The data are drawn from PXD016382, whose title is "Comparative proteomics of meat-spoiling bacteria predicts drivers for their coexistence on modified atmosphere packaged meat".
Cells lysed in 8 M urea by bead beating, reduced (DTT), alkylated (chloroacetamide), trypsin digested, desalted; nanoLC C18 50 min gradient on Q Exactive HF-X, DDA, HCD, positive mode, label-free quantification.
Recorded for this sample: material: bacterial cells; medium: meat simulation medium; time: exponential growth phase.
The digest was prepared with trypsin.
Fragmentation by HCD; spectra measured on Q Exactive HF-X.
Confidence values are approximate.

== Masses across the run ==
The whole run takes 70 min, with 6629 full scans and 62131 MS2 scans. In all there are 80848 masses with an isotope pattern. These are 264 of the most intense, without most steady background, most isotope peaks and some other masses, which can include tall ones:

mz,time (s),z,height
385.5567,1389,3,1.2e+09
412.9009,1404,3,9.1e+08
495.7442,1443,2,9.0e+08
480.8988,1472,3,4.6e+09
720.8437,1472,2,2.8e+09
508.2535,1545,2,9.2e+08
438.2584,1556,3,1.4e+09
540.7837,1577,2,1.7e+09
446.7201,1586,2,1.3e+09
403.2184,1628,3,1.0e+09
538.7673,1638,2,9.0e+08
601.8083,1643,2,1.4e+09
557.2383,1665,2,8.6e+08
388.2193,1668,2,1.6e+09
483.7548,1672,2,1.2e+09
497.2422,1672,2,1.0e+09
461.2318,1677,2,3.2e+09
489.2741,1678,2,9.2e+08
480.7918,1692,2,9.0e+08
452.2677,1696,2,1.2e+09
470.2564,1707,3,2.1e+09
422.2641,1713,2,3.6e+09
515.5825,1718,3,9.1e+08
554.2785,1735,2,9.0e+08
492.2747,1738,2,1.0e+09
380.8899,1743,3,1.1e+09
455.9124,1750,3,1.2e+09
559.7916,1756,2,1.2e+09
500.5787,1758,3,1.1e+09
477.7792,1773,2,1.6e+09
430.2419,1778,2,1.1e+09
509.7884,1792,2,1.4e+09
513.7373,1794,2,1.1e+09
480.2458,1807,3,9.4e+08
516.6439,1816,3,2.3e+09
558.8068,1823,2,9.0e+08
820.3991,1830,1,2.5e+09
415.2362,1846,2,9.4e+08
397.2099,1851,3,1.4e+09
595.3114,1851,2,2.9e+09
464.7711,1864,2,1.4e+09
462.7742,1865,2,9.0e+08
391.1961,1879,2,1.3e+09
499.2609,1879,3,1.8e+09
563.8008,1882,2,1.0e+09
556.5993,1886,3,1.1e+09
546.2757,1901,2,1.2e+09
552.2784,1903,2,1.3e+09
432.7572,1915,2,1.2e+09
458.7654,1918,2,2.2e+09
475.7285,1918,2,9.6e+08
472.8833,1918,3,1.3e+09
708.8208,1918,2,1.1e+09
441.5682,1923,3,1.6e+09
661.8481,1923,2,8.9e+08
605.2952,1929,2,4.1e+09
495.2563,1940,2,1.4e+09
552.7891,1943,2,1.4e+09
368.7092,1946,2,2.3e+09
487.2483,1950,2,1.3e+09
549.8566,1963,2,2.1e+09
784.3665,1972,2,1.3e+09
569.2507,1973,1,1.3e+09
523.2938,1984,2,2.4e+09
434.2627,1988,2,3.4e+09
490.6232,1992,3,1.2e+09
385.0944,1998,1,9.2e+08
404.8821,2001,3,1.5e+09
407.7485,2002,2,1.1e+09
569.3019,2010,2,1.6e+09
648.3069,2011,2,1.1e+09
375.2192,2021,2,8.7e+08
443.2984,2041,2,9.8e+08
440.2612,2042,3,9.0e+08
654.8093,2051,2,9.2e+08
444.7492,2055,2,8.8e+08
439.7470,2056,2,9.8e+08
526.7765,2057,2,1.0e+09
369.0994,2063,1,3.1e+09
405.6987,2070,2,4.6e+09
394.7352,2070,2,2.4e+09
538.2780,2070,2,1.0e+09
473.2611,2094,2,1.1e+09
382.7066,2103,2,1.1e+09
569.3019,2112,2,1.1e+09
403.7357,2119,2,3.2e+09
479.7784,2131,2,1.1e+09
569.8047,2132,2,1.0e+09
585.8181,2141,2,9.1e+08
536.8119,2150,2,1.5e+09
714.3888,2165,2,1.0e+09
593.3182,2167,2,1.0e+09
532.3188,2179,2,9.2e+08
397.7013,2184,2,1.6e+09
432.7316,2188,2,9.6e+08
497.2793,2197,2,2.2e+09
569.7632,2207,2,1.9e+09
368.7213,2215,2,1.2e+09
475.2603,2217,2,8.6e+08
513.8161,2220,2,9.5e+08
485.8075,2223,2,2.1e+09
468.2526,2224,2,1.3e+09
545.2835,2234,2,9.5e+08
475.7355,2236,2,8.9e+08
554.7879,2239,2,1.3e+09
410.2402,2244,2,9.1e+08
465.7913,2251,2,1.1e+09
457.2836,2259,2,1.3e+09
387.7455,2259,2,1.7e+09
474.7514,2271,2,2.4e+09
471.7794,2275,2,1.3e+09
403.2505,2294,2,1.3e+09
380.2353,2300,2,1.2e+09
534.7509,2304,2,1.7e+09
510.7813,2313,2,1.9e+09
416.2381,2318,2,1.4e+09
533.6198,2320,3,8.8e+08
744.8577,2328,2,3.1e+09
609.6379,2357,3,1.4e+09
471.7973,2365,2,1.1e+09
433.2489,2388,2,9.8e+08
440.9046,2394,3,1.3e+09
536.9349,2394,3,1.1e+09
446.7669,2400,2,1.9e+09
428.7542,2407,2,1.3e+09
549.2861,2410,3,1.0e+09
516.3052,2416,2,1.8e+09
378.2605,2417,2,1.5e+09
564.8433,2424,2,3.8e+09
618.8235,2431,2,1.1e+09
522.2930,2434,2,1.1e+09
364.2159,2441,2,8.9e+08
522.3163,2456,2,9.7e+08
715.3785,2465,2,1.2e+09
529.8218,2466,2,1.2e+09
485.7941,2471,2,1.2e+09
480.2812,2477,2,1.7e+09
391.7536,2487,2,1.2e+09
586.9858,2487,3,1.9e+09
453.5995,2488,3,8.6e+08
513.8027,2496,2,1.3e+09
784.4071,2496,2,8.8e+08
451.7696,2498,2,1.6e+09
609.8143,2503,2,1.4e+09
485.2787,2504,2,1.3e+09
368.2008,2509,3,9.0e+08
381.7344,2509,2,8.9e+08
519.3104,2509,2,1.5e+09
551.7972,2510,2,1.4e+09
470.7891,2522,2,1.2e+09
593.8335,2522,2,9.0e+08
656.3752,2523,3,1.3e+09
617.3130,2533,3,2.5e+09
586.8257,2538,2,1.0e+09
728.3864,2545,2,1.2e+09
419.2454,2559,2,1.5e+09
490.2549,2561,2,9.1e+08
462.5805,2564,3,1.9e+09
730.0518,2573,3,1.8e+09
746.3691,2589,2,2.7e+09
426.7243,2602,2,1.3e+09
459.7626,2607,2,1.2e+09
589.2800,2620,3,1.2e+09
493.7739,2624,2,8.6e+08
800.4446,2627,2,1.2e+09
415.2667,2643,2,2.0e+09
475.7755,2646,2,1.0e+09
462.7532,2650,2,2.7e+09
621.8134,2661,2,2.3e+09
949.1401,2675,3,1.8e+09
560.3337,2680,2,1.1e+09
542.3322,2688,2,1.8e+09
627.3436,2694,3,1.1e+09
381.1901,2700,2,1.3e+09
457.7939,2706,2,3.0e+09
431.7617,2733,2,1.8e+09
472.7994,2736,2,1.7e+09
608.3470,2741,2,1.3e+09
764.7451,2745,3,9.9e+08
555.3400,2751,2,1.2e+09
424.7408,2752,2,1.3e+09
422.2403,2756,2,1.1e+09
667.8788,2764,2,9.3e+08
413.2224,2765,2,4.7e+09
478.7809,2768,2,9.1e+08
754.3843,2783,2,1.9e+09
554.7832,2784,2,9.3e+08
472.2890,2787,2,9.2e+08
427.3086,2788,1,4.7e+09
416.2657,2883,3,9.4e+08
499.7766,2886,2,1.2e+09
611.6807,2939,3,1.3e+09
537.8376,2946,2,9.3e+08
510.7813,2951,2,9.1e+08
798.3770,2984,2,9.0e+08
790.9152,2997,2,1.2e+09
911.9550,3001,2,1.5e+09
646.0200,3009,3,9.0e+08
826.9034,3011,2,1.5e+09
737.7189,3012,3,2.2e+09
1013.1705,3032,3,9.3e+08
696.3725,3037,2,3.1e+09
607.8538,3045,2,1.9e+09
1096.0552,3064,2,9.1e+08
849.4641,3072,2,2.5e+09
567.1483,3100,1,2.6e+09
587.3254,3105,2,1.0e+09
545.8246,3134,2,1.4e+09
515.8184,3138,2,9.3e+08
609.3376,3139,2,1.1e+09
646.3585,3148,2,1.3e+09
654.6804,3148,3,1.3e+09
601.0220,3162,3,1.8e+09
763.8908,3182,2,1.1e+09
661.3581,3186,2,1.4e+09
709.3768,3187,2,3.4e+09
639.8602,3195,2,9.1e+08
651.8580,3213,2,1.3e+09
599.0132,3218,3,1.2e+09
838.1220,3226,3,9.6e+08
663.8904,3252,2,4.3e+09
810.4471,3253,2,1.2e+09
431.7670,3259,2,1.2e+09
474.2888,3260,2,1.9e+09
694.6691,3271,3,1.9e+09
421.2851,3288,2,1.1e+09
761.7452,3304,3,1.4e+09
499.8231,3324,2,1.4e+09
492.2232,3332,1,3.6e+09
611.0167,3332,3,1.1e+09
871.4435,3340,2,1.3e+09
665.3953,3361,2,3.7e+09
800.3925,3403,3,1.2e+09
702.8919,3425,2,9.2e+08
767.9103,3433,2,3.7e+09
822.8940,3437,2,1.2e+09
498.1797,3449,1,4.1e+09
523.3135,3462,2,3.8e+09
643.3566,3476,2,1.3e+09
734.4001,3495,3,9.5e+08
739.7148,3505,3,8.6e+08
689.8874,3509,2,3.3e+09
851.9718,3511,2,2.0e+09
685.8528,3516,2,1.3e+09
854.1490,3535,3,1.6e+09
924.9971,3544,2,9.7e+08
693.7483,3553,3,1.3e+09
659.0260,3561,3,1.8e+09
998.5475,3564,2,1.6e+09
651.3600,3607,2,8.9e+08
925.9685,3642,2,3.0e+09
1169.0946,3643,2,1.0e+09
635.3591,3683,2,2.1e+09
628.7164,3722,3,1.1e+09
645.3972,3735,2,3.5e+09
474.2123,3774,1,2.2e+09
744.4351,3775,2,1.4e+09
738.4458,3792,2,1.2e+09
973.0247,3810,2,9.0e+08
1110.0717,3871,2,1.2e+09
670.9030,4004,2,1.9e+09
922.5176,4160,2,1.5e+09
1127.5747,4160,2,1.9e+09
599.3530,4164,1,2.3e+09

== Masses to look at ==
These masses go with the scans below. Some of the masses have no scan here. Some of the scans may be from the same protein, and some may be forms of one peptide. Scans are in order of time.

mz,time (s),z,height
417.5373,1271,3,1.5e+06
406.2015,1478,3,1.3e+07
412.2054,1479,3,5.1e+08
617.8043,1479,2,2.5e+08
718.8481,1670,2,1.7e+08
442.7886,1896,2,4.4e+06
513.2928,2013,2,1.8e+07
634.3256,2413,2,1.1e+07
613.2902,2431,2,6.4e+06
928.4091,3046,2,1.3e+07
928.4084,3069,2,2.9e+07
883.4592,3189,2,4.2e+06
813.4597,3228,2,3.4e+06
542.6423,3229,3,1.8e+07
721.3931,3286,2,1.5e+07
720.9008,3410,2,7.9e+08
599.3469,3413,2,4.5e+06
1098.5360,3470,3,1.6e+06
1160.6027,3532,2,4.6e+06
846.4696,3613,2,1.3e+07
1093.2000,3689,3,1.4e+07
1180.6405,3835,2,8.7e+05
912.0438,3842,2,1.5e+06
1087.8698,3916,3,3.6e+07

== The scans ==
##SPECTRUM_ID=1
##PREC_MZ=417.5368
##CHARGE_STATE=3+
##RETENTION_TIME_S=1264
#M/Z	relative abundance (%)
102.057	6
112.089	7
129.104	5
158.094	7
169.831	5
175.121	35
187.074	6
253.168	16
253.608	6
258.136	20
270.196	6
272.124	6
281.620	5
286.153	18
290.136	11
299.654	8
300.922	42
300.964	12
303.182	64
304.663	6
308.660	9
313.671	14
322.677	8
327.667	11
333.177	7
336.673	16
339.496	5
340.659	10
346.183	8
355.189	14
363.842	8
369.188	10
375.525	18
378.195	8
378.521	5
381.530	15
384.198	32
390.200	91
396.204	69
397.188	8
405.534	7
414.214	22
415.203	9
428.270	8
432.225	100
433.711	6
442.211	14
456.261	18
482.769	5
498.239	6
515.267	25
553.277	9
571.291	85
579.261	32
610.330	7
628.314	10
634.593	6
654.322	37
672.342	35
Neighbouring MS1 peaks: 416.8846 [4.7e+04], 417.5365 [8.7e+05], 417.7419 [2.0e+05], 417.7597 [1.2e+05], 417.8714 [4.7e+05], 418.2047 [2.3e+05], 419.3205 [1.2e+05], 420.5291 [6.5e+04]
Peptide: LRGEDTM[Oxidation]EQR, probability 0.99
What each peak is: 175.121 y1, 303.182 y2, 432.225 y3, 579.261 y4, 290.136 y4++, 340.659 y5++, 270.196 b2, 456.261 b4, 571.291 b5, 672.342 b6, 336.673 b6++, 158.094 y1-NH3, 286.153 y2-NH3, 414.214 y3-H2O, 415.203 y3-NH3, 515.267 y4-CH4SO, 258.136 y4-CH4SO++, 281.620 y4-NH3++, 308.660 y5-CH4SO++, 253.168 b2-NH3, 553.277 b5-H2O, 654.322 b6-H2O, 327.667 b6-H2O++, 428.270 a4, 396.204 precursor-CH4SO+++, 187.074 internal GE, 102.057 imm(E), 112.089 imm(R-NH3)

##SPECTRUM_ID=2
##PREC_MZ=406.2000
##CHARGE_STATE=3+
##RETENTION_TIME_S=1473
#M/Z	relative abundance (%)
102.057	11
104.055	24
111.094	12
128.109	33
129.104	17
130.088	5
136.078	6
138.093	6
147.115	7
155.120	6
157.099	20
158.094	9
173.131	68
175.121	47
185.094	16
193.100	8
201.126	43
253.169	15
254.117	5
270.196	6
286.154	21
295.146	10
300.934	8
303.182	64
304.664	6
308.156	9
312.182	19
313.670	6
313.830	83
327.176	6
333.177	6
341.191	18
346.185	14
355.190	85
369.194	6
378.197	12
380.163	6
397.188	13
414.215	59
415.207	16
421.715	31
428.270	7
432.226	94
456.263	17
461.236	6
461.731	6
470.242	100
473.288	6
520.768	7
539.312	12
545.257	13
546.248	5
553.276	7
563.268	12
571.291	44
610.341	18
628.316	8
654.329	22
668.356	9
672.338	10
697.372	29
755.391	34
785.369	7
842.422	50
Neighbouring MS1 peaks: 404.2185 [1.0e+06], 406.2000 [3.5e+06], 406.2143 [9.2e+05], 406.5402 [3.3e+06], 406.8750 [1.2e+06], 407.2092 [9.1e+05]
Peptide: LRGED[Dehydrated]TMEQR, probability 0.50; else LRGEDT[Dehydrated]MEQR, probability 0.20; else LRGEDTME[Dehydrated]QR, probability 0.15
Localization is not certain.
What each peak is (top candidate): 175.121 y1, 303.182 y2, 432.226 y3, 563.268 y4, 270.196 b2, 456.263 b4, 553.276 b5, 654.329 b6, 785.369 b7, 158.094 y1-NH3, 286.154 y2-NH3, 414.215 y3-H2O, 545.257 y4-H2O, 253.169 b2-NH3, 428.270 a4, 102.057 imm(E), 104.055 imm(M)

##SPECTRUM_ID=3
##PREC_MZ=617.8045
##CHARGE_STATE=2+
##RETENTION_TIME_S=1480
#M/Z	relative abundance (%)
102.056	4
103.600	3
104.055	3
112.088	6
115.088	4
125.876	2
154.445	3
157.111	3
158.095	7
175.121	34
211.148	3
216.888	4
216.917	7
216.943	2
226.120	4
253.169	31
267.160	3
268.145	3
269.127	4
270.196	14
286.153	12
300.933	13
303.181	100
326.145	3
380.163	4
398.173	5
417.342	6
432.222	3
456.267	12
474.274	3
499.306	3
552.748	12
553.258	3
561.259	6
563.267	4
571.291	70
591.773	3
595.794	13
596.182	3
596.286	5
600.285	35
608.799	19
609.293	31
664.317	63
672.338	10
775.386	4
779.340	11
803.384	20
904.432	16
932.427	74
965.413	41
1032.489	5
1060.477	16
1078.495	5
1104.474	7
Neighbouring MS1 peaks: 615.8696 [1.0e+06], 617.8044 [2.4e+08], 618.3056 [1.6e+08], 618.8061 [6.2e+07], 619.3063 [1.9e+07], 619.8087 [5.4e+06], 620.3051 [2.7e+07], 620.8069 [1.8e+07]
Compared with scan 1, the neutral mass is about 15.99 Da lighter. Recurring here: that scan's b2, b4, b5, b6, y1, y2 and y3. Moved by the same mass: that scan's y4 to 563.267.
Peptide: LRGEDTMEQR, probability 0.99
What each peak is: 175.121 y1, 303.181 y2, 432.222 y3, 563.267 y4, 664.317 y5, 779.340 y6, 965.413 y8, 561.259 y9++, 270.196 b2, 456.267 b4, 571.291 b5, 672.338 b6, 803.384 b7, 932.427 b8, 1060.477 b9, 157.111 y1-H2O, 158.095 y1-NH3, 286.153 y2-NH3, 552.748 y9-NH3++, 253.169 b2-NH3, 775.386 a7, 904.432 a8, 1032.489 a9, 608.799 precursor-H2O++, 609.293 precursor-NH3++, 102.056 imm(E), 104.055 imm(M), 112.088 imm(R-NH3)

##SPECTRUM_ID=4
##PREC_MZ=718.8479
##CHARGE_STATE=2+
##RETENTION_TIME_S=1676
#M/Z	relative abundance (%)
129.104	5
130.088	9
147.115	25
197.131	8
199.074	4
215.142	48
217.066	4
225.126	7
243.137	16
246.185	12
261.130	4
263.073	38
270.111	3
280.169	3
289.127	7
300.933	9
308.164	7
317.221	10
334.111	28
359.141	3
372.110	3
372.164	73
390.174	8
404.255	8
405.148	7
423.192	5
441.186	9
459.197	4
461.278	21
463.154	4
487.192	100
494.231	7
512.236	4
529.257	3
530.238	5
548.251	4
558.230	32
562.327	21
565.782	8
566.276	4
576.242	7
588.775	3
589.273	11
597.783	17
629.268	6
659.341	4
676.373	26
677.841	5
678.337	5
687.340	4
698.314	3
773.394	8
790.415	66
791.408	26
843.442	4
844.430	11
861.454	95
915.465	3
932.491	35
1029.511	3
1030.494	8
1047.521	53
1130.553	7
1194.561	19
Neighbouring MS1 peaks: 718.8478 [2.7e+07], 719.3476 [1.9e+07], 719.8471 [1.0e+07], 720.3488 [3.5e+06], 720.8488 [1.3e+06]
Peptide: EIM[Oxidation]DAANNTGSAVK, probability 0.99
What each peak is: 147.115 y1, 246.185 y2, 317.221 y3, 404.255 y4, 461.278 y5, 562.327 y6, 676.373 y7, 790.415 y8, 861.454 y9, 932.491 y10, 1047.521 y11, 1194.561 y12, 597.783 y12++, 243.137 b2, 390.174 b3, 576.242 b5, 129.104 y1-H2O, 130.088 y1-NH3, 659.341 y7-NH3, 773.394 y8-NH3, 843.442 y9-H2O, 844.430 y9-NH3, 915.465 y10-NH3, 1029.511 y11-H2O, 1030.494 y11-NH3, 1130.553 y12-CH4SO, 565.782 y12-CH4SO++, 588.775 y12-H2O++, 589.273 y12-NH3++, 225.126 b2-H2O, 372.164 b3-H2O, 487.192 b4-H2O, 558.230 b5-H2O, 629.268 b6-H2O, 215.142 a2, 261.130 internal IM[Oxidation], 263.073 internal M[Oxidation]D, 334.111 internal M[Oxidation]DA, 405.148 internal M[Oxidation]DAA

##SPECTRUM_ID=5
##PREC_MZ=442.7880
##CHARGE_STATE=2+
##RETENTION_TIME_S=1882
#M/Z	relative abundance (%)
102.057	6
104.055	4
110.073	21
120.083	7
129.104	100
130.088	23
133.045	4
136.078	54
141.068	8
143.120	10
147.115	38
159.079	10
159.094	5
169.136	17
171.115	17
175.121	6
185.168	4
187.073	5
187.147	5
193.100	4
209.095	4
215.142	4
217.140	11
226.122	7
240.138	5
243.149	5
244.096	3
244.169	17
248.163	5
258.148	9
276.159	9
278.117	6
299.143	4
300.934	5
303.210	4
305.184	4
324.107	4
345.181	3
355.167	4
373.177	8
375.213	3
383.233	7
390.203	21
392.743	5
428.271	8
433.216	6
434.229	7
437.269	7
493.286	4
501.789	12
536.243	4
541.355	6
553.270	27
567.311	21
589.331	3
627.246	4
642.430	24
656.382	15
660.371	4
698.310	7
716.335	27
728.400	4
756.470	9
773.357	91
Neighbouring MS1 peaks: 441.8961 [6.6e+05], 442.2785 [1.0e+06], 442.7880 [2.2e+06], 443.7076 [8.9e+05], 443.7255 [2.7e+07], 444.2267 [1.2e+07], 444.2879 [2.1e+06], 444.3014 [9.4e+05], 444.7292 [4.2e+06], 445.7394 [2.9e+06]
Peptide: KNPATLLK, probability 0.90
What each peak is: 147.115 y1, 642.430 y6, 756.470 y7, 243.149 b2, 130.088 y1-NH3, 226.122 b2-NH3

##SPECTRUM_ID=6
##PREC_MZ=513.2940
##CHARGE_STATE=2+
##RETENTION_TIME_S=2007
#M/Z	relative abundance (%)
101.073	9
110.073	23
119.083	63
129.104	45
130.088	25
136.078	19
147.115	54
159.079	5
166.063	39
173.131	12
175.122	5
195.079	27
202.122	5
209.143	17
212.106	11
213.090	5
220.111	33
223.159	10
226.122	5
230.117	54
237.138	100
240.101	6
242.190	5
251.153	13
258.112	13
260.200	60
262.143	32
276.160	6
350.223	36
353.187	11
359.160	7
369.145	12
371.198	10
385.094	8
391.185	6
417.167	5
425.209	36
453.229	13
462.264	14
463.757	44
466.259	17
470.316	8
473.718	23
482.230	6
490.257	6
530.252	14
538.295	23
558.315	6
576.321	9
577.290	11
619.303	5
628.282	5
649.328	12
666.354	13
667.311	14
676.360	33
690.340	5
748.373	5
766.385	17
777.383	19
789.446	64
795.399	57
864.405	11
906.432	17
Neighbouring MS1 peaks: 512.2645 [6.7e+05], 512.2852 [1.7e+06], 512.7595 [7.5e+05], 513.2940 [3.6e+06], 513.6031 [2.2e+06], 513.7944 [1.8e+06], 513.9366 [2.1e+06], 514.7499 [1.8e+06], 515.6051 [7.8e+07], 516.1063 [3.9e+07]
Peptide: VHIVDSDIK, probability 0.99
What each peak is: 147.115 y1, 260.200 y2, 462.264 y4, 577.290 y5, 676.360 y6, 789.446 y7, 463.757 y8++, 237.138 b2, 350.223 b3, 766.385 b7, 129.104 y1-H2O, 130.088 y1-NH3, 242.190 y2-H2O, 748.373 b7-H2O, 209.143 a2, 417.167 internal VDSD, 110.073 imm(H)

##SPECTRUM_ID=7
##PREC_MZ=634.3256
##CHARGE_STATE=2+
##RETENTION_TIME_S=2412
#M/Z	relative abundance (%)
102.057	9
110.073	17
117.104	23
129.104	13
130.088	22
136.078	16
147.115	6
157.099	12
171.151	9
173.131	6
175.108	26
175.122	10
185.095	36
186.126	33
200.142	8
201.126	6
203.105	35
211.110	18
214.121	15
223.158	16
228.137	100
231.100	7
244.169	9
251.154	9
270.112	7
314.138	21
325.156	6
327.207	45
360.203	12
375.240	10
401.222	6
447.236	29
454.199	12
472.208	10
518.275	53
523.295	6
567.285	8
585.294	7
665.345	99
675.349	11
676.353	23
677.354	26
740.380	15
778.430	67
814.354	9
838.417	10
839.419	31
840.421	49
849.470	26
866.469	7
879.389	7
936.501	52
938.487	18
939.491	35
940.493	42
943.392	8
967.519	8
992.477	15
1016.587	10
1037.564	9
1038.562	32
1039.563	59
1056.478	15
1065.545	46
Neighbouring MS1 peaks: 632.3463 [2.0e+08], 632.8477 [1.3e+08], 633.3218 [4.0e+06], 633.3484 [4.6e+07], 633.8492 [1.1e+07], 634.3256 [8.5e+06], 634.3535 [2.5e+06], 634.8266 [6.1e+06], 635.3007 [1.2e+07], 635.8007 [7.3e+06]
Peptide: TTESALFASGGAR, probability 0.99
What each peak is: 175.122 y1, 360.203 y4, 447.236 y5, 518.275 y6, 665.345 y7, 778.430 y8, 849.470 y9, 936.501 y10, 1065.545 y11, 203.105 b2, 185.095 b2-H2O, 314.138 b3-H2O, 472.208 b5-H2O, 585.294 b6-H2O, 175.108 a2, 102.057 imm(E)
Further peaks fit a co-eluting peptide: NVLEYDDVM[Oxidation]R (2+), giving 214.121 b2, 327.207 b3, 814.354 y6, 943.392 y7, 1056.478 y8

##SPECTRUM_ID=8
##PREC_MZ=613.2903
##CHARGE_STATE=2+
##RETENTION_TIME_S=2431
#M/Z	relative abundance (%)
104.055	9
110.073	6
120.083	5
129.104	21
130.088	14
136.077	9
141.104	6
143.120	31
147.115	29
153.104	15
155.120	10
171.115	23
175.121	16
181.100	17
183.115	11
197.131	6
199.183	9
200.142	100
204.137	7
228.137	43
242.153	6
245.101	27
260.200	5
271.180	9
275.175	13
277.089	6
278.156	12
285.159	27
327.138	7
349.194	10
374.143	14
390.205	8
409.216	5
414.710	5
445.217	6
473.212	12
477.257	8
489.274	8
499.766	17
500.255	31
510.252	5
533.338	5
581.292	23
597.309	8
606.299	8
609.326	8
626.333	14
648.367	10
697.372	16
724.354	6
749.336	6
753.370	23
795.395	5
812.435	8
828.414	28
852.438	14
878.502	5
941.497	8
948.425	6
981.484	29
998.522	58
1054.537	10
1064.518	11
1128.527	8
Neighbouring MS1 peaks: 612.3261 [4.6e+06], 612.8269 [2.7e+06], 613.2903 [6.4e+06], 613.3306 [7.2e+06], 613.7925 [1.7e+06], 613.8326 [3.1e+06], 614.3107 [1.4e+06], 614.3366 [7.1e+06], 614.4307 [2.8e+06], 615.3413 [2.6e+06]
Peptide: PM[Oxidation]EVFEQAMK, probability 0.98
What each peak is: 147.115 y1, 278.156 y2, 349.194 y3, 477.257 y4, 606.299 y5, 753.370 y6, 852.438 y7, 981.484 y8, 1128.527 y9, 245.101 b2, 374.143 b3, 473.212 b4, 948.425 b8, 129.104 y1-H2O, 130.088 y1-NH3, 1064.518 y9-CH4SO, 181.100 b2-CH4SO, 409.216 b4-CH4SO, 445.217 a4, 581.292 precursor-CH4SO++, 104.055 imm(M), 120.083 imm(F)

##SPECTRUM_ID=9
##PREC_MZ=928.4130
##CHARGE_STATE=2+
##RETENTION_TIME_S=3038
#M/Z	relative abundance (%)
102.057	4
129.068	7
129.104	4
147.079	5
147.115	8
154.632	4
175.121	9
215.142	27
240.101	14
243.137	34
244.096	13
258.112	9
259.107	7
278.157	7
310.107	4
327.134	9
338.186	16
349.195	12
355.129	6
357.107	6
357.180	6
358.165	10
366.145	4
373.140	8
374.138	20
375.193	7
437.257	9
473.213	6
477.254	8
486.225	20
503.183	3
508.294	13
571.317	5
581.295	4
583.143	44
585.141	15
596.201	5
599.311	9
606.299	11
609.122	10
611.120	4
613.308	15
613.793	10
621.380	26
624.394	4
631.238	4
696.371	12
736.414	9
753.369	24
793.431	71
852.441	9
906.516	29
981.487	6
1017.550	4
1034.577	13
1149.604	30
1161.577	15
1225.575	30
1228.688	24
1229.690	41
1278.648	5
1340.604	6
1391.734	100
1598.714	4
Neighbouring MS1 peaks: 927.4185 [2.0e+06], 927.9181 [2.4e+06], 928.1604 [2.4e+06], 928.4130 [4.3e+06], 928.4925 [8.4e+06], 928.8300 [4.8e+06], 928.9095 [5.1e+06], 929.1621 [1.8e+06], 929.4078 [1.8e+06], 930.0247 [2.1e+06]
Compared with scan 8, this peptide measures about 630.25 Da heavier. Shared peaks include scan 8's y1, y2, y3, y4, y5, y6, y7 and y8.
Peptide: EQSGNDPM[Oxidation]EVFEQAMK, probability 0.99
What each peak is: 147.115 y1, 278.157 y2, 349.195 y3, 477.254 y4, 606.299 y5, 753.369 y6, 852.441 y7, 981.487 y8, 1225.575 y10, 1340.604 y11, 1598.714 y14, 258.112 b2, 631.238 b6, 129.104 y1-H2O, 1161.577 y10-CH4SO, 240.101 b2-H2O, 327.134 b3-H2O, 102.057 a1

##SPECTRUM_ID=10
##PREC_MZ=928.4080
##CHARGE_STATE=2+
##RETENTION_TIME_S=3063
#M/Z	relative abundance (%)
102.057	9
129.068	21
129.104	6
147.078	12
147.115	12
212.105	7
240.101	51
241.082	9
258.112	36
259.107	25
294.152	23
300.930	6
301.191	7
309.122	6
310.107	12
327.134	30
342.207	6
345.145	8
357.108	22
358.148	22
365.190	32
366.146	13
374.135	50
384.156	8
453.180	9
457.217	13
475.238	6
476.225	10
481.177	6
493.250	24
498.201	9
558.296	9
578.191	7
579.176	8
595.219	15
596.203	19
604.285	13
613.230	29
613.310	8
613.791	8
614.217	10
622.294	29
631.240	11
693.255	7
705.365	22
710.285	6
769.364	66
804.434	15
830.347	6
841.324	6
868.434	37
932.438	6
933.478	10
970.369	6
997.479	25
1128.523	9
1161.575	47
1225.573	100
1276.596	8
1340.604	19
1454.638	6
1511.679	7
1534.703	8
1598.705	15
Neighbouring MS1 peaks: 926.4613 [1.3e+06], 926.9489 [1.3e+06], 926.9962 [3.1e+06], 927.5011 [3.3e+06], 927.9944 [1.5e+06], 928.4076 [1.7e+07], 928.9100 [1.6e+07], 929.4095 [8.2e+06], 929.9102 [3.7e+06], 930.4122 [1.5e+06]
The same precursor as scan 9 and at about the same time. A modification may sit on another residue here, which would move the fragments between the two sites. Shared peaks include that scan's b2, b6, y1, y10, y11 and y14.
Peptide: EQSGNDPMEVFEQAM[Oxidation]K, probability 0.99
What each peak is: 147.115 y1, 294.152 y2, 365.190 y3, 493.250 y4, 622.294 y5, 769.364 y6, 868.434 y7, 997.479 y8, 1128.523 y9, 1225.573 y10, 1340.604 y11, 1454.638 y12, 1511.679 y13, 1598.705 y14, 258.112 b2, 345.145 b3, 631.240 b6, 129.104 y1-H2O, 301.191 y3-CH4SO, 475.238 y4-H2O, 476.225 y4-NH3, 558.296 y5-CH4SO, 604.285 y5-H2O, 705.365 y6-CH4SO, 804.434 y7-CH4SO, 933.478 y8-CH4SO, 1161.575 y10-CH4SO, 1276.596 y11-CH4SO, 1534.703 y14-CH4SO, 240.101 b2-H2O, 241.082 b2-NH3, 327.134 b3-H2O, 384.156 b4-H2O, 498.201 b5-H2O, 613.230 b6-H2O, 614.217 b6-NH3, 710.285 b7-H2O, 841.324 b8-H2O, 970.369 b9-H2O, 102.057 a1, 259.107 internal SGN, 358.148 internal PME, 374.135 internal SGND, 457.217 internal PMEV

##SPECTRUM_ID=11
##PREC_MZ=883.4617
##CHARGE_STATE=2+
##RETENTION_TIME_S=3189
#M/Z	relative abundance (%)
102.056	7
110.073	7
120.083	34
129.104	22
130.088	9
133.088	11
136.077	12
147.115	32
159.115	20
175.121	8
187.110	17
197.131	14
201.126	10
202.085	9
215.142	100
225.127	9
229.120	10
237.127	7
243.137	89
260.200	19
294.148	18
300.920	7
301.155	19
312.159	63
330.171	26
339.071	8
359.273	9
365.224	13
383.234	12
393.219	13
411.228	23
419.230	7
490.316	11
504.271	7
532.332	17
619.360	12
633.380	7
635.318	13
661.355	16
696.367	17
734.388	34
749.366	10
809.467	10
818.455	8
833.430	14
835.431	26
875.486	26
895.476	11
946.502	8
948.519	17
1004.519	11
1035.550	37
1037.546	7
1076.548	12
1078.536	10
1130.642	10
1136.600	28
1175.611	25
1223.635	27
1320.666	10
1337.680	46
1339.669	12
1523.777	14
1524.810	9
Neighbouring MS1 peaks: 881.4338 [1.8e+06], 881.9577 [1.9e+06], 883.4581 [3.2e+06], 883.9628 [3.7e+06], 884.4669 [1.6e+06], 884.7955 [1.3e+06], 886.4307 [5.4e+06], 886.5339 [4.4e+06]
Peptide: EISVNSTSLTDEMVIK, probability 0.99
What each peak is: 147.115 y1, 260.200 y2, 359.273 y3, 490.316 y4, 619.360 y5, 734.388 y6, 835.431 y7, 948.519 y8, 1035.550 y9, 1136.600 y10, 1223.635 y11, 1337.680 y12, 1523.777 y14, 243.137 b2, 330.171 b3, 129.104 y1-H2O, 130.088 y1-NH3, 1320.666 y12-NH3, 225.127 b2-H2O, 312.159 b3-H2O, 411.228 b4-H2O, 102.056 a1, 215.142 a2, 159.115 internal SV-CO, 187.110 internal SV, 201.126 internal IS, 202.085 internal NS, 301.155 internal SVN

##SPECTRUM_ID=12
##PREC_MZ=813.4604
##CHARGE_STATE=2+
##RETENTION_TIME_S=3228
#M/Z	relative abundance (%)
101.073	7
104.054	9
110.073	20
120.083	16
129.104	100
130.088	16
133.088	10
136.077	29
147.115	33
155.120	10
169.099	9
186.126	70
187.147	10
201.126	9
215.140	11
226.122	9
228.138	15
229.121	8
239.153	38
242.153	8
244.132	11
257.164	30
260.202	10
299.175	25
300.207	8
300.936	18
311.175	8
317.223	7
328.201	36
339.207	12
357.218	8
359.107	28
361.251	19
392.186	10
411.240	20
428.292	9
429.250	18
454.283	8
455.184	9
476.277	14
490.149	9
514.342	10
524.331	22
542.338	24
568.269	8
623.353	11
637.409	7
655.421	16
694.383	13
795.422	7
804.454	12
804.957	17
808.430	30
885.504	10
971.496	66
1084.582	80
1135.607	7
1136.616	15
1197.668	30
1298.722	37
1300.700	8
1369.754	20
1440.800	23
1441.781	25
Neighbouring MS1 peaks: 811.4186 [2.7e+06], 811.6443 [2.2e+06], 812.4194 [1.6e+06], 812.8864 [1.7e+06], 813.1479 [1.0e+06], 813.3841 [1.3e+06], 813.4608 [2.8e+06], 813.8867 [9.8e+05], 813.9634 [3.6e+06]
Peptide: GKAATILYNAFDTIK, probability 0.99
What each peak is: 147.115 y1, 260.202 y2, 361.251 y3, 476.277 y4, 623.353 y5, 694.383 y6, 808.430 y7, 971.496 y8, 1084.582 y9, 1197.668 y10, 1298.722 y11, 1369.754 y12, 1440.800 y13, 186.126 b2, 257.164 b3, 328.201 b4, 429.250 b5, 542.338 b6, 655.421 b7, 129.104 y1-H2O, 130.088 y1-NH3, 169.099 b2-NH3, 239.153 b3-H2O, 311.175 b4-NH3, 411.240 b5-H2O, 524.331 b6-H2O, 637.409 b7-H2O, 300.207 a4, 514.342 a6, 804.454 precursor-H2O++, 187.147 internal TI-CO, 215.140 internal TI, 226.122 internal AAT-H2O, 244.132 internal AAT, 357.218 internal AATI, 120.083 imm(F), 136.077 imm(Y), 804.957 precursor-H2O++ iso1

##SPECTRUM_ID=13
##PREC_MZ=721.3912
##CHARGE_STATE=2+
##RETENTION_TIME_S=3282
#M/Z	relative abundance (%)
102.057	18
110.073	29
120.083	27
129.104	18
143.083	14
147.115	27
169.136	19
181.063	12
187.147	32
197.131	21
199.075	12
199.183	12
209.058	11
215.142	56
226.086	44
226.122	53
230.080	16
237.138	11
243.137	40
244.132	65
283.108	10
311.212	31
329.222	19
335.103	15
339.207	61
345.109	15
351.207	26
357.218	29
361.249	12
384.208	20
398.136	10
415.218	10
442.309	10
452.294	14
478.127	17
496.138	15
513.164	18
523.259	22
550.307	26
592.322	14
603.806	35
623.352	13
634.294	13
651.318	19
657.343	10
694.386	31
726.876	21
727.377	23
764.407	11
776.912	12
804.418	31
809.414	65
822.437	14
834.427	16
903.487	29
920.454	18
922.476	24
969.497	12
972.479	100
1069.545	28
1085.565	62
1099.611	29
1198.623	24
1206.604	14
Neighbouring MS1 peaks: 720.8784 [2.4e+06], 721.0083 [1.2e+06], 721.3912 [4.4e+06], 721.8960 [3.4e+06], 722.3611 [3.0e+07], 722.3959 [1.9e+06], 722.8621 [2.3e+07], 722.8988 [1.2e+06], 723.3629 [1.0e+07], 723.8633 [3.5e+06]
Against scan 12, the neutral mass is about 184.14 Da lighter. Shared peaks include scan 12's y1, y3, y5 and y6.
Peptide: AATILYN[Deamidated]AFDTIK, probability 0.99
What each peak is: 147.115 y1, 361.249 y3, 623.352 y5, 694.386 y6, 809.414 y7, 972.479 y8, 1085.565 y9, 143.083 b2, 244.132 b3, 357.218 b4, 129.104 y1-H2O, 226.122 b3-H2O, 339.207 b4-H2O, 452.294 b5-H2O, 329.222 a4, 120.083 imm(F)

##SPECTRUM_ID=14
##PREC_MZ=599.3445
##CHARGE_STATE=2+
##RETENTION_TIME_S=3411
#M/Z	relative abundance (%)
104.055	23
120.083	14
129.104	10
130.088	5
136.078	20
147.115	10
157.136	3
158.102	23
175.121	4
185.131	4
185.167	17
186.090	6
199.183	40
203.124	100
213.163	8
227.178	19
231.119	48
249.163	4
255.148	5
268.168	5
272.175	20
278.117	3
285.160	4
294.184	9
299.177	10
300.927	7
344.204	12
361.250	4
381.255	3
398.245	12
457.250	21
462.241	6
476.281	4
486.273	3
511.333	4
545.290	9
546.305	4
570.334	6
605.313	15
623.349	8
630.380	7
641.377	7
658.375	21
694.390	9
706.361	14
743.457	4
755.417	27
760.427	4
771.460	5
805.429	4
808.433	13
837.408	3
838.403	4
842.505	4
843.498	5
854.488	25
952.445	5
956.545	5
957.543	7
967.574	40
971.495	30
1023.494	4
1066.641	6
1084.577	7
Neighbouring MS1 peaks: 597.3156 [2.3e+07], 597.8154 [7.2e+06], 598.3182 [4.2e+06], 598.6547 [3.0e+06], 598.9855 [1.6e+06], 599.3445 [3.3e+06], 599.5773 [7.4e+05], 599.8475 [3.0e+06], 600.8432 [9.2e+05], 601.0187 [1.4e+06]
Against scan 12, this peptide measures about 428.23 Da lighter. Shared peaks include scan 12's y1, y3, y4, y5, y6, y7, y8 and y9.
Peptide: ILYNAFDTIK, probability 0.90
What each peak is: 147.115 y1, 361.250 y3, 476.281 y4, 623.349 y5, 694.390 y6, 808.433 y7, 971.495 y8, 1084.577 y9, 227.178 b2, 129.104 y1-H2O, 130.088 y1-NH3, 486.273 b4-H2O, 199.183 a2, 462.241 internal LYNA, 120.083 imm(F), 136.078 imm(Y)

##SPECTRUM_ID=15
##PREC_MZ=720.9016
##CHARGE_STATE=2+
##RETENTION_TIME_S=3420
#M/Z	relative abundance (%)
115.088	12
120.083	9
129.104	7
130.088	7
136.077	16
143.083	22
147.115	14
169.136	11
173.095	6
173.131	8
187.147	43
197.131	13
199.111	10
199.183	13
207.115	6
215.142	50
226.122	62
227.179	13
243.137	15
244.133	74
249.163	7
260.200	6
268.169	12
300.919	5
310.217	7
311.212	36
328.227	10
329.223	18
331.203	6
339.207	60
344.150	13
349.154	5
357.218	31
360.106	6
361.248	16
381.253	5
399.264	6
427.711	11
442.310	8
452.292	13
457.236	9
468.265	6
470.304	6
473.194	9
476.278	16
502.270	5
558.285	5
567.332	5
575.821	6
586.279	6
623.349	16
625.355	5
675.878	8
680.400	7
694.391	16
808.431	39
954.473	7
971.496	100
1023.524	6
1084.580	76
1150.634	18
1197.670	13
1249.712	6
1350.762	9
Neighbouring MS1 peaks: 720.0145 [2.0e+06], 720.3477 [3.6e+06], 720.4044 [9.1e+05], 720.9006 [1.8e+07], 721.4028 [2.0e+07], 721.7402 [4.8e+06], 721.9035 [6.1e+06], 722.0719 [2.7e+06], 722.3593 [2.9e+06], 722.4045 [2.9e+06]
Compared with scan 13, this peptide measures about 0.98 Da lighter. Shared peaks include that scan's b2, b3, b4, y1, y3, y5 and y6. Moved by the same mass: that scan's y7 to 808.431, y8 to 971.496, y9 to 1084.580.
Peptide: AATILYNAFDTIK, probability 0.99
What each peak is: 147.115 y1, 260.200 y2, 361.248 y3, 476.278 y4, 623.349 y5, 694.391 y6, 808.431 y7, 971.496 y8, 1084.580 y9, 1197.670 y10, 143.083 b2, 244.133 b3, 357.218 b4, 470.304 b5, 129.104 y1-H2O, 130.088 y1-NH3, 954.473 y8-NH3, 226.122 b3-H2O, 339.207 b4-H2O, 452.292 b5-H2O, 115.088 a2, 329.223 a4, 442.310 a5, 173.095 internal AT, 187.147 internal TI-CO, 197.131 internal TI-H2O, 199.183 internal IL-CO, 215.142 internal TI, 227.179 internal IL, 310.217 internal TIL-H2O, 328.227 internal TIL, 349.154 internal YNA, 399.264 internal ATIL, 120.083 imm(F), 136.077 imm(Y)

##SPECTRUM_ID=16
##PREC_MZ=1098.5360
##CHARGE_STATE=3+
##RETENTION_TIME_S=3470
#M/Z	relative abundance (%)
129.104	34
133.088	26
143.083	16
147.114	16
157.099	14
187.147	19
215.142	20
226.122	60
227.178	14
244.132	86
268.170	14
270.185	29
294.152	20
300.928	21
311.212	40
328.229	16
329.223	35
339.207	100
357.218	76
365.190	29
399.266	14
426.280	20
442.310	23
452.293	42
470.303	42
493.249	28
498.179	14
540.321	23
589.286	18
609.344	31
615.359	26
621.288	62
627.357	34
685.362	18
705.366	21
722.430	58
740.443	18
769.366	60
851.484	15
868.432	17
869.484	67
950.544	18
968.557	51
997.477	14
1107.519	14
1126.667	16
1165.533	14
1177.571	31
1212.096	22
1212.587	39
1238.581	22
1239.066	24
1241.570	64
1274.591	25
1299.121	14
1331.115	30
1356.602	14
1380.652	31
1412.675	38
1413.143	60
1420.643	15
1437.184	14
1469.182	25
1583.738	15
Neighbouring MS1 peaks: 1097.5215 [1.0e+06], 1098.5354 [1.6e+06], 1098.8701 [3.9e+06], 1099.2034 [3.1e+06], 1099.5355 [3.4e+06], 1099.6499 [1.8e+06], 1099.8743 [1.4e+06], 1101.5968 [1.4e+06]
Compared with scan 10, this peptide measures about 1437.78 Da heavier. Recurring here: scan 10's y1, y2, y3, y4, y6, y7 and y8.
Peptide: AATILYNAFDTIKEQSGNDPM[Oxidation]EVFEQAM[Oxidation]K, probability 0.99
What each peak is: 147.114 y1, 294.152 y2, 365.190 y3, 493.249 y4, 769.366 y6, 868.432 y7, 997.477 y8, 1241.570 y10, 621.288 y10++, 1356.602 y11, 1107.519 y19++, 1331.115 y23++, 1469.182 y25++, 143.083 b2, 244.132 b3, 357.218 b4, 470.303 b5, 129.104 y1-H2O, 705.366 y6-CH4SO, 1177.571 y10-CH4SO, 589.286 y10-CH4SO++, 1437.184 y25-CH4SO++, 226.122 b3-H2O, 339.207 b4-H2O, 452.293 b5-H2O, 615.359 b6-H2O, 329.223 a4, 442.310 a5, 187.147 internal TI-CO, 215.142 internal TI, 227.178 internal IL, 328.229 internal TIL, 399.266 internal ATIL

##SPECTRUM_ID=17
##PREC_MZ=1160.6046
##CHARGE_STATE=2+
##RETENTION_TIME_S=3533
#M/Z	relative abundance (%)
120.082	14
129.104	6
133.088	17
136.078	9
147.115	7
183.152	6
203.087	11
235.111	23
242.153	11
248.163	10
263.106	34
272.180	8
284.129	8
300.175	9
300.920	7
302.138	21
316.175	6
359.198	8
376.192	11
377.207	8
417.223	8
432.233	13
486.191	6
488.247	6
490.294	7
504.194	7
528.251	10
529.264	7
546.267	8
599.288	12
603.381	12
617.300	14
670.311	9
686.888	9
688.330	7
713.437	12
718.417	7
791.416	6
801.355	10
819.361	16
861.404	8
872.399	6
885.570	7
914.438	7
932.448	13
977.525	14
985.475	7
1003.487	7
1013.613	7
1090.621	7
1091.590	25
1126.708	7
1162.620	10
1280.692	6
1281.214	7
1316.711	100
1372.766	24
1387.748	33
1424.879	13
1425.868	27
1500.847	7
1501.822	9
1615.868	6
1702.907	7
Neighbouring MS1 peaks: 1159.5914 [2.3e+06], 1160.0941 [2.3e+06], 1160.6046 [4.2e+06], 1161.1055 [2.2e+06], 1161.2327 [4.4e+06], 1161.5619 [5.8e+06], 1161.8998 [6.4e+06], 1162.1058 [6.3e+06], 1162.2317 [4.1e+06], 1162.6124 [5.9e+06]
Peptide: AMITEASDLAPELSTADLIETK picked at isotope +1, probability 0.99
What each peak is: 147.115 y1, 248.163 y2, 377.207 y3, 490.294 y4, 603.381 y5, 718.417 y6, 977.525 y9, 1090.621 y10, 1316.711 y12, 1387.748 y13, 1500.847 y14, 1615.868 y15, 1702.907 y16, 203.087 b2, 316.175 b3, 417.223 b4, 546.267 b5, 617.300 b6, 819.361 b8, 932.448 b9, 1003.487 b10, 129.104 y1-H2O, 359.198 y3-H2O, 528.251 b5-H2O, 599.288 b6-H2O, 801.355 b8-H2O, 914.438 b9-H2O, 985.475 b10-H2O, 284.129 internal TEA-H2O, 302.138 internal TEA

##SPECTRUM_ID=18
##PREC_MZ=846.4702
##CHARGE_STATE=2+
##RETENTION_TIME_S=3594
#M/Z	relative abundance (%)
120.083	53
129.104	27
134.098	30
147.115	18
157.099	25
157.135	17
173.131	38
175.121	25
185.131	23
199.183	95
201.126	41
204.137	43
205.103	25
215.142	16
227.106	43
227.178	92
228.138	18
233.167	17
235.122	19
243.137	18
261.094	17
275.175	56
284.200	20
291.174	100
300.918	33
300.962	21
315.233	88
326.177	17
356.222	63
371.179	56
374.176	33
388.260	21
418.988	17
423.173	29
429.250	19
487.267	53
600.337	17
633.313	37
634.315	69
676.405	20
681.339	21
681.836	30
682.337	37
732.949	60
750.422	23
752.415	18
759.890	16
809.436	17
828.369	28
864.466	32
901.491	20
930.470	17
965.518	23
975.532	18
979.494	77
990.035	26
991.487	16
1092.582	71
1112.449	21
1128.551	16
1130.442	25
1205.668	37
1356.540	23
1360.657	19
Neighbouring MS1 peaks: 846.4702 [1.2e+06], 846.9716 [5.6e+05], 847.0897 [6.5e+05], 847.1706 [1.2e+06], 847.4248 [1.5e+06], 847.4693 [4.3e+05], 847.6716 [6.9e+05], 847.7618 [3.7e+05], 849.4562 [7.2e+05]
Peptide: LIEMLLDNGGTFIAGK, probability 0.99
What each peak is: 147.115 y1, 204.137 y2, 275.175 y3, 388.260 y4, 750.422 y8, 864.466 y9, 979.494 y10, 1092.582 y11, 1205.668 y12, 227.178 b2, 356.222 b3, 487.267 b4, 129.104 y1-H2O, 199.183 a2, 374.176 internal IEM, 120.083 imm(F)

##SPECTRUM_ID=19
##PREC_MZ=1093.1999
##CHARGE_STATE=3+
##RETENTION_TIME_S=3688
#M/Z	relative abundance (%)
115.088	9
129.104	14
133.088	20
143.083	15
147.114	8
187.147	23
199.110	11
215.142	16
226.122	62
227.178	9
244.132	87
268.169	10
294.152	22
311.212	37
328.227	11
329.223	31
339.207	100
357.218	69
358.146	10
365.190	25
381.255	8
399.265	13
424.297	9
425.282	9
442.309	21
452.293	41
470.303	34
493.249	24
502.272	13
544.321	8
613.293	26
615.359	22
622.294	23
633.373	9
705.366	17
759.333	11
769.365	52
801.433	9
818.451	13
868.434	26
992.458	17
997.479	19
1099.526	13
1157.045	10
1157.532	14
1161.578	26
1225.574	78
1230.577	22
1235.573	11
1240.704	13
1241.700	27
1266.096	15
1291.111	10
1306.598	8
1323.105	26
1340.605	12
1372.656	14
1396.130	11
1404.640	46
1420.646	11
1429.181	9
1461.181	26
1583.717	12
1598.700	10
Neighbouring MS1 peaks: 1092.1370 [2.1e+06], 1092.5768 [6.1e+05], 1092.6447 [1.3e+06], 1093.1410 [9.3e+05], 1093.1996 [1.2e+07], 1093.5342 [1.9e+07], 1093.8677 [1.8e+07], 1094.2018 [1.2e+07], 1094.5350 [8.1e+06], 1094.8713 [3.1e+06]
Compared with scan 16, the neutral mass is about 16.01 Da lighter. Shared peaks include that scan's b5, y1, y2, y3, y4, y6, y7 and y8. Shifted by that mass, divided by the ion's charge: scan 16's y10 to 1225.574, y10++ to 613.293, y11 to 1340.605, y19++ to 1099.526, y23++ to 1323.105.
Peptide: AATILYNAFDTIKEQSGNDPMEVFEQAM[Oxidation]K, probability 0.99
What each peak is: 147.114 y1, 294.152 y2, 365.190 y3, 493.249 y4, 622.294 y5, 769.365 y6, 868.434 y7, 997.479 y8, 1225.574 y10, 613.293 y10++, 1340.605 y11, 1598.700 y14, 992.458 y17++, 1099.526 y19++, 1157.045 y20++, 1230.577 y21++, 1266.096 y22++, 1323.105 y23++, 1404.640 y24++, 1461.181 y25++, 143.083 b2, 244.132 b3, 357.218 b4, 470.303 b5, 633.373 b6, 818.451 b8, 129.104 y1-H2O, 705.366 y6-CH4SO, 1161.578 y10-CH4SO, 1291.111 y23-CH4SO++, 1396.130 y24-NH3++, 1429.181 y25-CH4SO++, 226.122 b3-H2O, 339.207 b4-H2O, 452.293 b5-H2O, 615.359 b6-H2O, 115.088 a2, 329.223 a4, 442.309 a5, 187.147 internal TI-CO, 215.142 internal TI, 227.178 internal IL, 328.227 internal TIL, 358.146 internal PME, 399.265 internal ATIL

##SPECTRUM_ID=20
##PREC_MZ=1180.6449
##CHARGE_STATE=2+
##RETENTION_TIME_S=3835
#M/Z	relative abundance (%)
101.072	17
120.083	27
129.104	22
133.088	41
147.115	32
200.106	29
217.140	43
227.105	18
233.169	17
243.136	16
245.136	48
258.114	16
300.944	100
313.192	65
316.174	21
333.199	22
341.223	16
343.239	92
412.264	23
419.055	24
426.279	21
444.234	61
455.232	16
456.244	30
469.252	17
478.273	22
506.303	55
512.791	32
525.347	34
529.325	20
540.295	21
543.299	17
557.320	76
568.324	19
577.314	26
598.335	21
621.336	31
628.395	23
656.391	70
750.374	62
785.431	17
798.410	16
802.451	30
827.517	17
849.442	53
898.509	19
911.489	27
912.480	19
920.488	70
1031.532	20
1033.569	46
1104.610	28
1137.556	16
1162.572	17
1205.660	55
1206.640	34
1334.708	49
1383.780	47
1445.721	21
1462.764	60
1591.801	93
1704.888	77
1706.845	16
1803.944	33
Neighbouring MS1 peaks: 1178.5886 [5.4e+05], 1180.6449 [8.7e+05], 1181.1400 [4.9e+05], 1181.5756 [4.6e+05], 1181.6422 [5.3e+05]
Peptide: MLAQLVLEQETALAVEDYPVK, probability 0.99
What each peak is: 147.115 y1, 343.239 y3, 506.303 y4, 621.336 y5, 750.374 y6, 849.442 y7, 920.488 y8, 1033.569 y9, 1104.610 y10, 1205.660 y11, 1334.708 y12, 1462.764 y13, 1591.801 y14, 1704.888 y15, 1803.944 y16, 245.136 b2, 316.174 b3, 444.234 b4, 557.320 b5, 656.391 b6, 898.509 b8, 129.104 y1-H2O, 1445.721 y13-NH3, 540.295 b5-NH3, 217.140 a2, 529.325 a5, 628.395 a6, 200.106 internal AQ, 243.136 internal LE, 258.114 internal EQ, 313.192 internal LAQ, 341.223 internal QLV, 412.264 internal AQLV, 426.279 internal LAQL, 101.072 imm(Q)

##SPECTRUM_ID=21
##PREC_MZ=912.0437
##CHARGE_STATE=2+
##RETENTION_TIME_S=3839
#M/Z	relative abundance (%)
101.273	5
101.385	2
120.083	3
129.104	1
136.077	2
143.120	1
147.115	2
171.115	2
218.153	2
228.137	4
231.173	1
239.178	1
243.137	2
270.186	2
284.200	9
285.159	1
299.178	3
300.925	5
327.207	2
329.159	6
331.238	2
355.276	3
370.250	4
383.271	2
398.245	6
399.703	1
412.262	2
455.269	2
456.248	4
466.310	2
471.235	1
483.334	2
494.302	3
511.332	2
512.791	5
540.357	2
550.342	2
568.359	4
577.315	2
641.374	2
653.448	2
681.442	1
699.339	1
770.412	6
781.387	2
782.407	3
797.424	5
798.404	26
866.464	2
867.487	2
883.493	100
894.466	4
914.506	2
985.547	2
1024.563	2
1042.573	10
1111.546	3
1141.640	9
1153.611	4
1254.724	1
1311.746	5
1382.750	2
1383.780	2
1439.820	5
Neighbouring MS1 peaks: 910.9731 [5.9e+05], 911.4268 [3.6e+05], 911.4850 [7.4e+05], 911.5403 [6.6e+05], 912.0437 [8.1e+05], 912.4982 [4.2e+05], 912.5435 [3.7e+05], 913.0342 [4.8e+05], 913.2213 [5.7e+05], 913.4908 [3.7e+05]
Peptide: IGIVGAGIVGATTAFYLAK picked at isotope +1, probability 0.99
What each peak is: 147.115 y1, 218.153 y2, 331.238 y3, 494.302 y4, 641.374 y5, 914.506 y8, 985.547 y9, 1042.573 y10, 1141.640 y11, 1254.724 y12, 1311.746 y13, 1439.820 y15, 171.115 b2, 284.200 b3, 383.271 b4, 511.332 b6, 681.442 b8, 129.104 y1-H2O, 1024.563 y10-H2O, 550.342 b7-H2O, 143.120 a2, 355.276 a4, 483.334 a6, 228.137 internal VGA, 270.186 internal GIV, 285.159 internal VGAG, 299.178 internal GAGI, 327.207 internal GIVG, 120.083 imm(F), 136.077 imm(Y)

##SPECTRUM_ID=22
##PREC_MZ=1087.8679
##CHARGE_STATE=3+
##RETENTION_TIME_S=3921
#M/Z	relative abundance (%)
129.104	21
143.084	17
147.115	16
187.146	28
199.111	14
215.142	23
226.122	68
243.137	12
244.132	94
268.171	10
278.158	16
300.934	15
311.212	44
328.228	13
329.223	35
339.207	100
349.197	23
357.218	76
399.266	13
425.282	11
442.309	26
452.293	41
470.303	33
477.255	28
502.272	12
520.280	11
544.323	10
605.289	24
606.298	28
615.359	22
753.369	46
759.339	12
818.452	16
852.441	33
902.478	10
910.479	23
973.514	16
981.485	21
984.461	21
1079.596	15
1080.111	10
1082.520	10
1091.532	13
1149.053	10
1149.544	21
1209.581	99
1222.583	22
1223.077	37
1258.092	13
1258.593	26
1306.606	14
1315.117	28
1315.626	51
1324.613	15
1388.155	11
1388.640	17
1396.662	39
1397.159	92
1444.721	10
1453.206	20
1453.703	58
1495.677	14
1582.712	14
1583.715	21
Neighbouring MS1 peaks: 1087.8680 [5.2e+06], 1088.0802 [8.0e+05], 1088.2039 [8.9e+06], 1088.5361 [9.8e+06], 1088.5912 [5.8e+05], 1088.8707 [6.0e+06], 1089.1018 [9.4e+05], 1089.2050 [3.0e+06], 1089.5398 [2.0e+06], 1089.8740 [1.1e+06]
Against scan 19, this peptide measures about 16.00 Da lighter. Shared peaks include that scan's b2, b3, b4, b5, b8 and y1. Moved by the same mass: scan 19's y2 to 278.158, y3 to 349.197, y4 to 477.255, y5 to 606.298, y6 to 753.369.
Peptide: AATILYNAFDTIKEQSGNDPMEVFEQAMK, probability 0.99
What each peak is: 147.115 y1, 278.158 y2, 349.197 y3, 477.255 y4, 606.298 y5, 753.369 y6, 852.441 y7, 981.485 y8, 1209.581 y10, 605.289 y10++, 1324.613 y11, 1495.677 y13, 1582.712 y14, 984.461 y17++, 1091.532 y19++, 1149.053 y20++, 1222.583 y21++, 1258.092 y22++, 1315.117 y23++, 1396.662 y24++, 1453.206 y25++, 143.084 b2, 244.132 b3, 357.218 b4, 470.303 b5, 818.452 b8, 129.104 y1-H2O, 1306.606 y11-H2O, 1082.520 y19-H2O++, 226.122 b3-H2O, 339.207 b4-H2O, 452.293 b5-H2O, 615.359 b6-H2O, 329.223 a4, 442.309 a5, 187.146 internal TI-CO, 215.142 internal TI, 328.228 internal TIL, 399.266 internal ATIL, 1223.077 y21++ iso1, 1258.593 y22++ iso1, 1315.626 y23++ iso1, 1397.159 y24++ iso1, 1453.703 y25++ iso1, 1583.715 y14 iso1

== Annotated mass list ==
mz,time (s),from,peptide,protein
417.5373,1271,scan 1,LRGEDTM[Oxidation]EQR,rpsG
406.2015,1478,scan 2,LRGED[Dehydrated]TMEQR (site uncertain),rpsG
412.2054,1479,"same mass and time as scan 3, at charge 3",LRGEDTMEQR,rpsG
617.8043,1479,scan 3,LRGEDTMEQR,rpsG
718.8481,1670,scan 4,EIM[Oxidation]DAANNTGSAVK,rpsG
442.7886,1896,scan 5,KNPATLLK,FAD-dependent oxidoreductase (A0AAW9JU63)
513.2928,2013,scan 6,VHIVDSDIK,DUF3290 domain-containing protein (A0AAW9JX49)
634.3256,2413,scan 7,TTESALFASGGAR,FAD-dependent oxidoreductase (A0AAW9JU63)
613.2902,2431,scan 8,PM[Oxidation]EVFEQAMK,rpsG
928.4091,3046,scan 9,EQSGNDPM[Oxidation]EVFEQAMK,rpsG
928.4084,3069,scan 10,EQSGNDPMEVFEQAM[Oxidation]K,rpsG
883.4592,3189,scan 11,EISVNSTSLTDEMVIK,DUF3290 domain-containing protein (A0AAW9JX49)
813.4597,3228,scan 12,GKAATILYNAFDTIK,rpsG
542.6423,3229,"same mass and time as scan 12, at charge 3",GKAATILYNAFDTIK,rpsG
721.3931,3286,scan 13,AATILYN[Deamidated]AFDTIK,rpsG
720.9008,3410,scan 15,AATILYNAFDTIK,rpsG
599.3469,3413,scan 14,ILYNAFDTIK,rpsG
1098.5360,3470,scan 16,AATILYNAFDTIKEQSGNDPM[Oxidation]EVFEQAM[Oxidation]K,rpsG
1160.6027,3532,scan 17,AMITEASDLAPELSTADLIETK picked at isotope +1,FAD-dependent oxidoreductase (A0AAW9JU63)
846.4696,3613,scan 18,LIEMLLDNGGTFIAGK,FAD-dependent oxidoreductase (A0AAW9JU63)
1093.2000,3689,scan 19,AATILYNAFDTIKEQSGNDPMEVFEQAM[Oxidation]K,rpsG
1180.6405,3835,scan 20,MLAQLVLEQETALAVEDYPVK,FAD-dependent oxidoreductase (A0AAW9JU63)
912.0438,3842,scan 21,IGIVGAGIVGATTAFYLAK picked at isotope +1,FAD-dependent oxidoreductase (A0AAW9JU63)
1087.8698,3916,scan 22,AATILYNAFDTIKEQSGNDPMEVFEQAMK,rpsG

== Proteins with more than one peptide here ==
- Scans 1, 2, 3, 4, 8, 9, 10, 12, 13, 14, 15, 16, 19 and 22: 8 peptides of Small ribosomal subunit protein uS7 (rpsG, A0AAW9K409). These scans cover residues 37-67, 110-119 and 123-136 of its 156 residues.
- Scans 5, 7, 17, 18, 20 and 21: 6 peptides of FAD-dependent oxidoreductase (RAK27_10375, A0AAW9JU63). These scans cover residues 6-24, 97-104, 139-151, 161-176, 285-306 and 349-369 of its 374 residues.
- Scans 6 and 11: 2 peptides of DUF3290 domain-containing protein (RAK27_11060, A0AAW9JX49). These scans cover residues 99-114 and 136-144 of its 151 residues.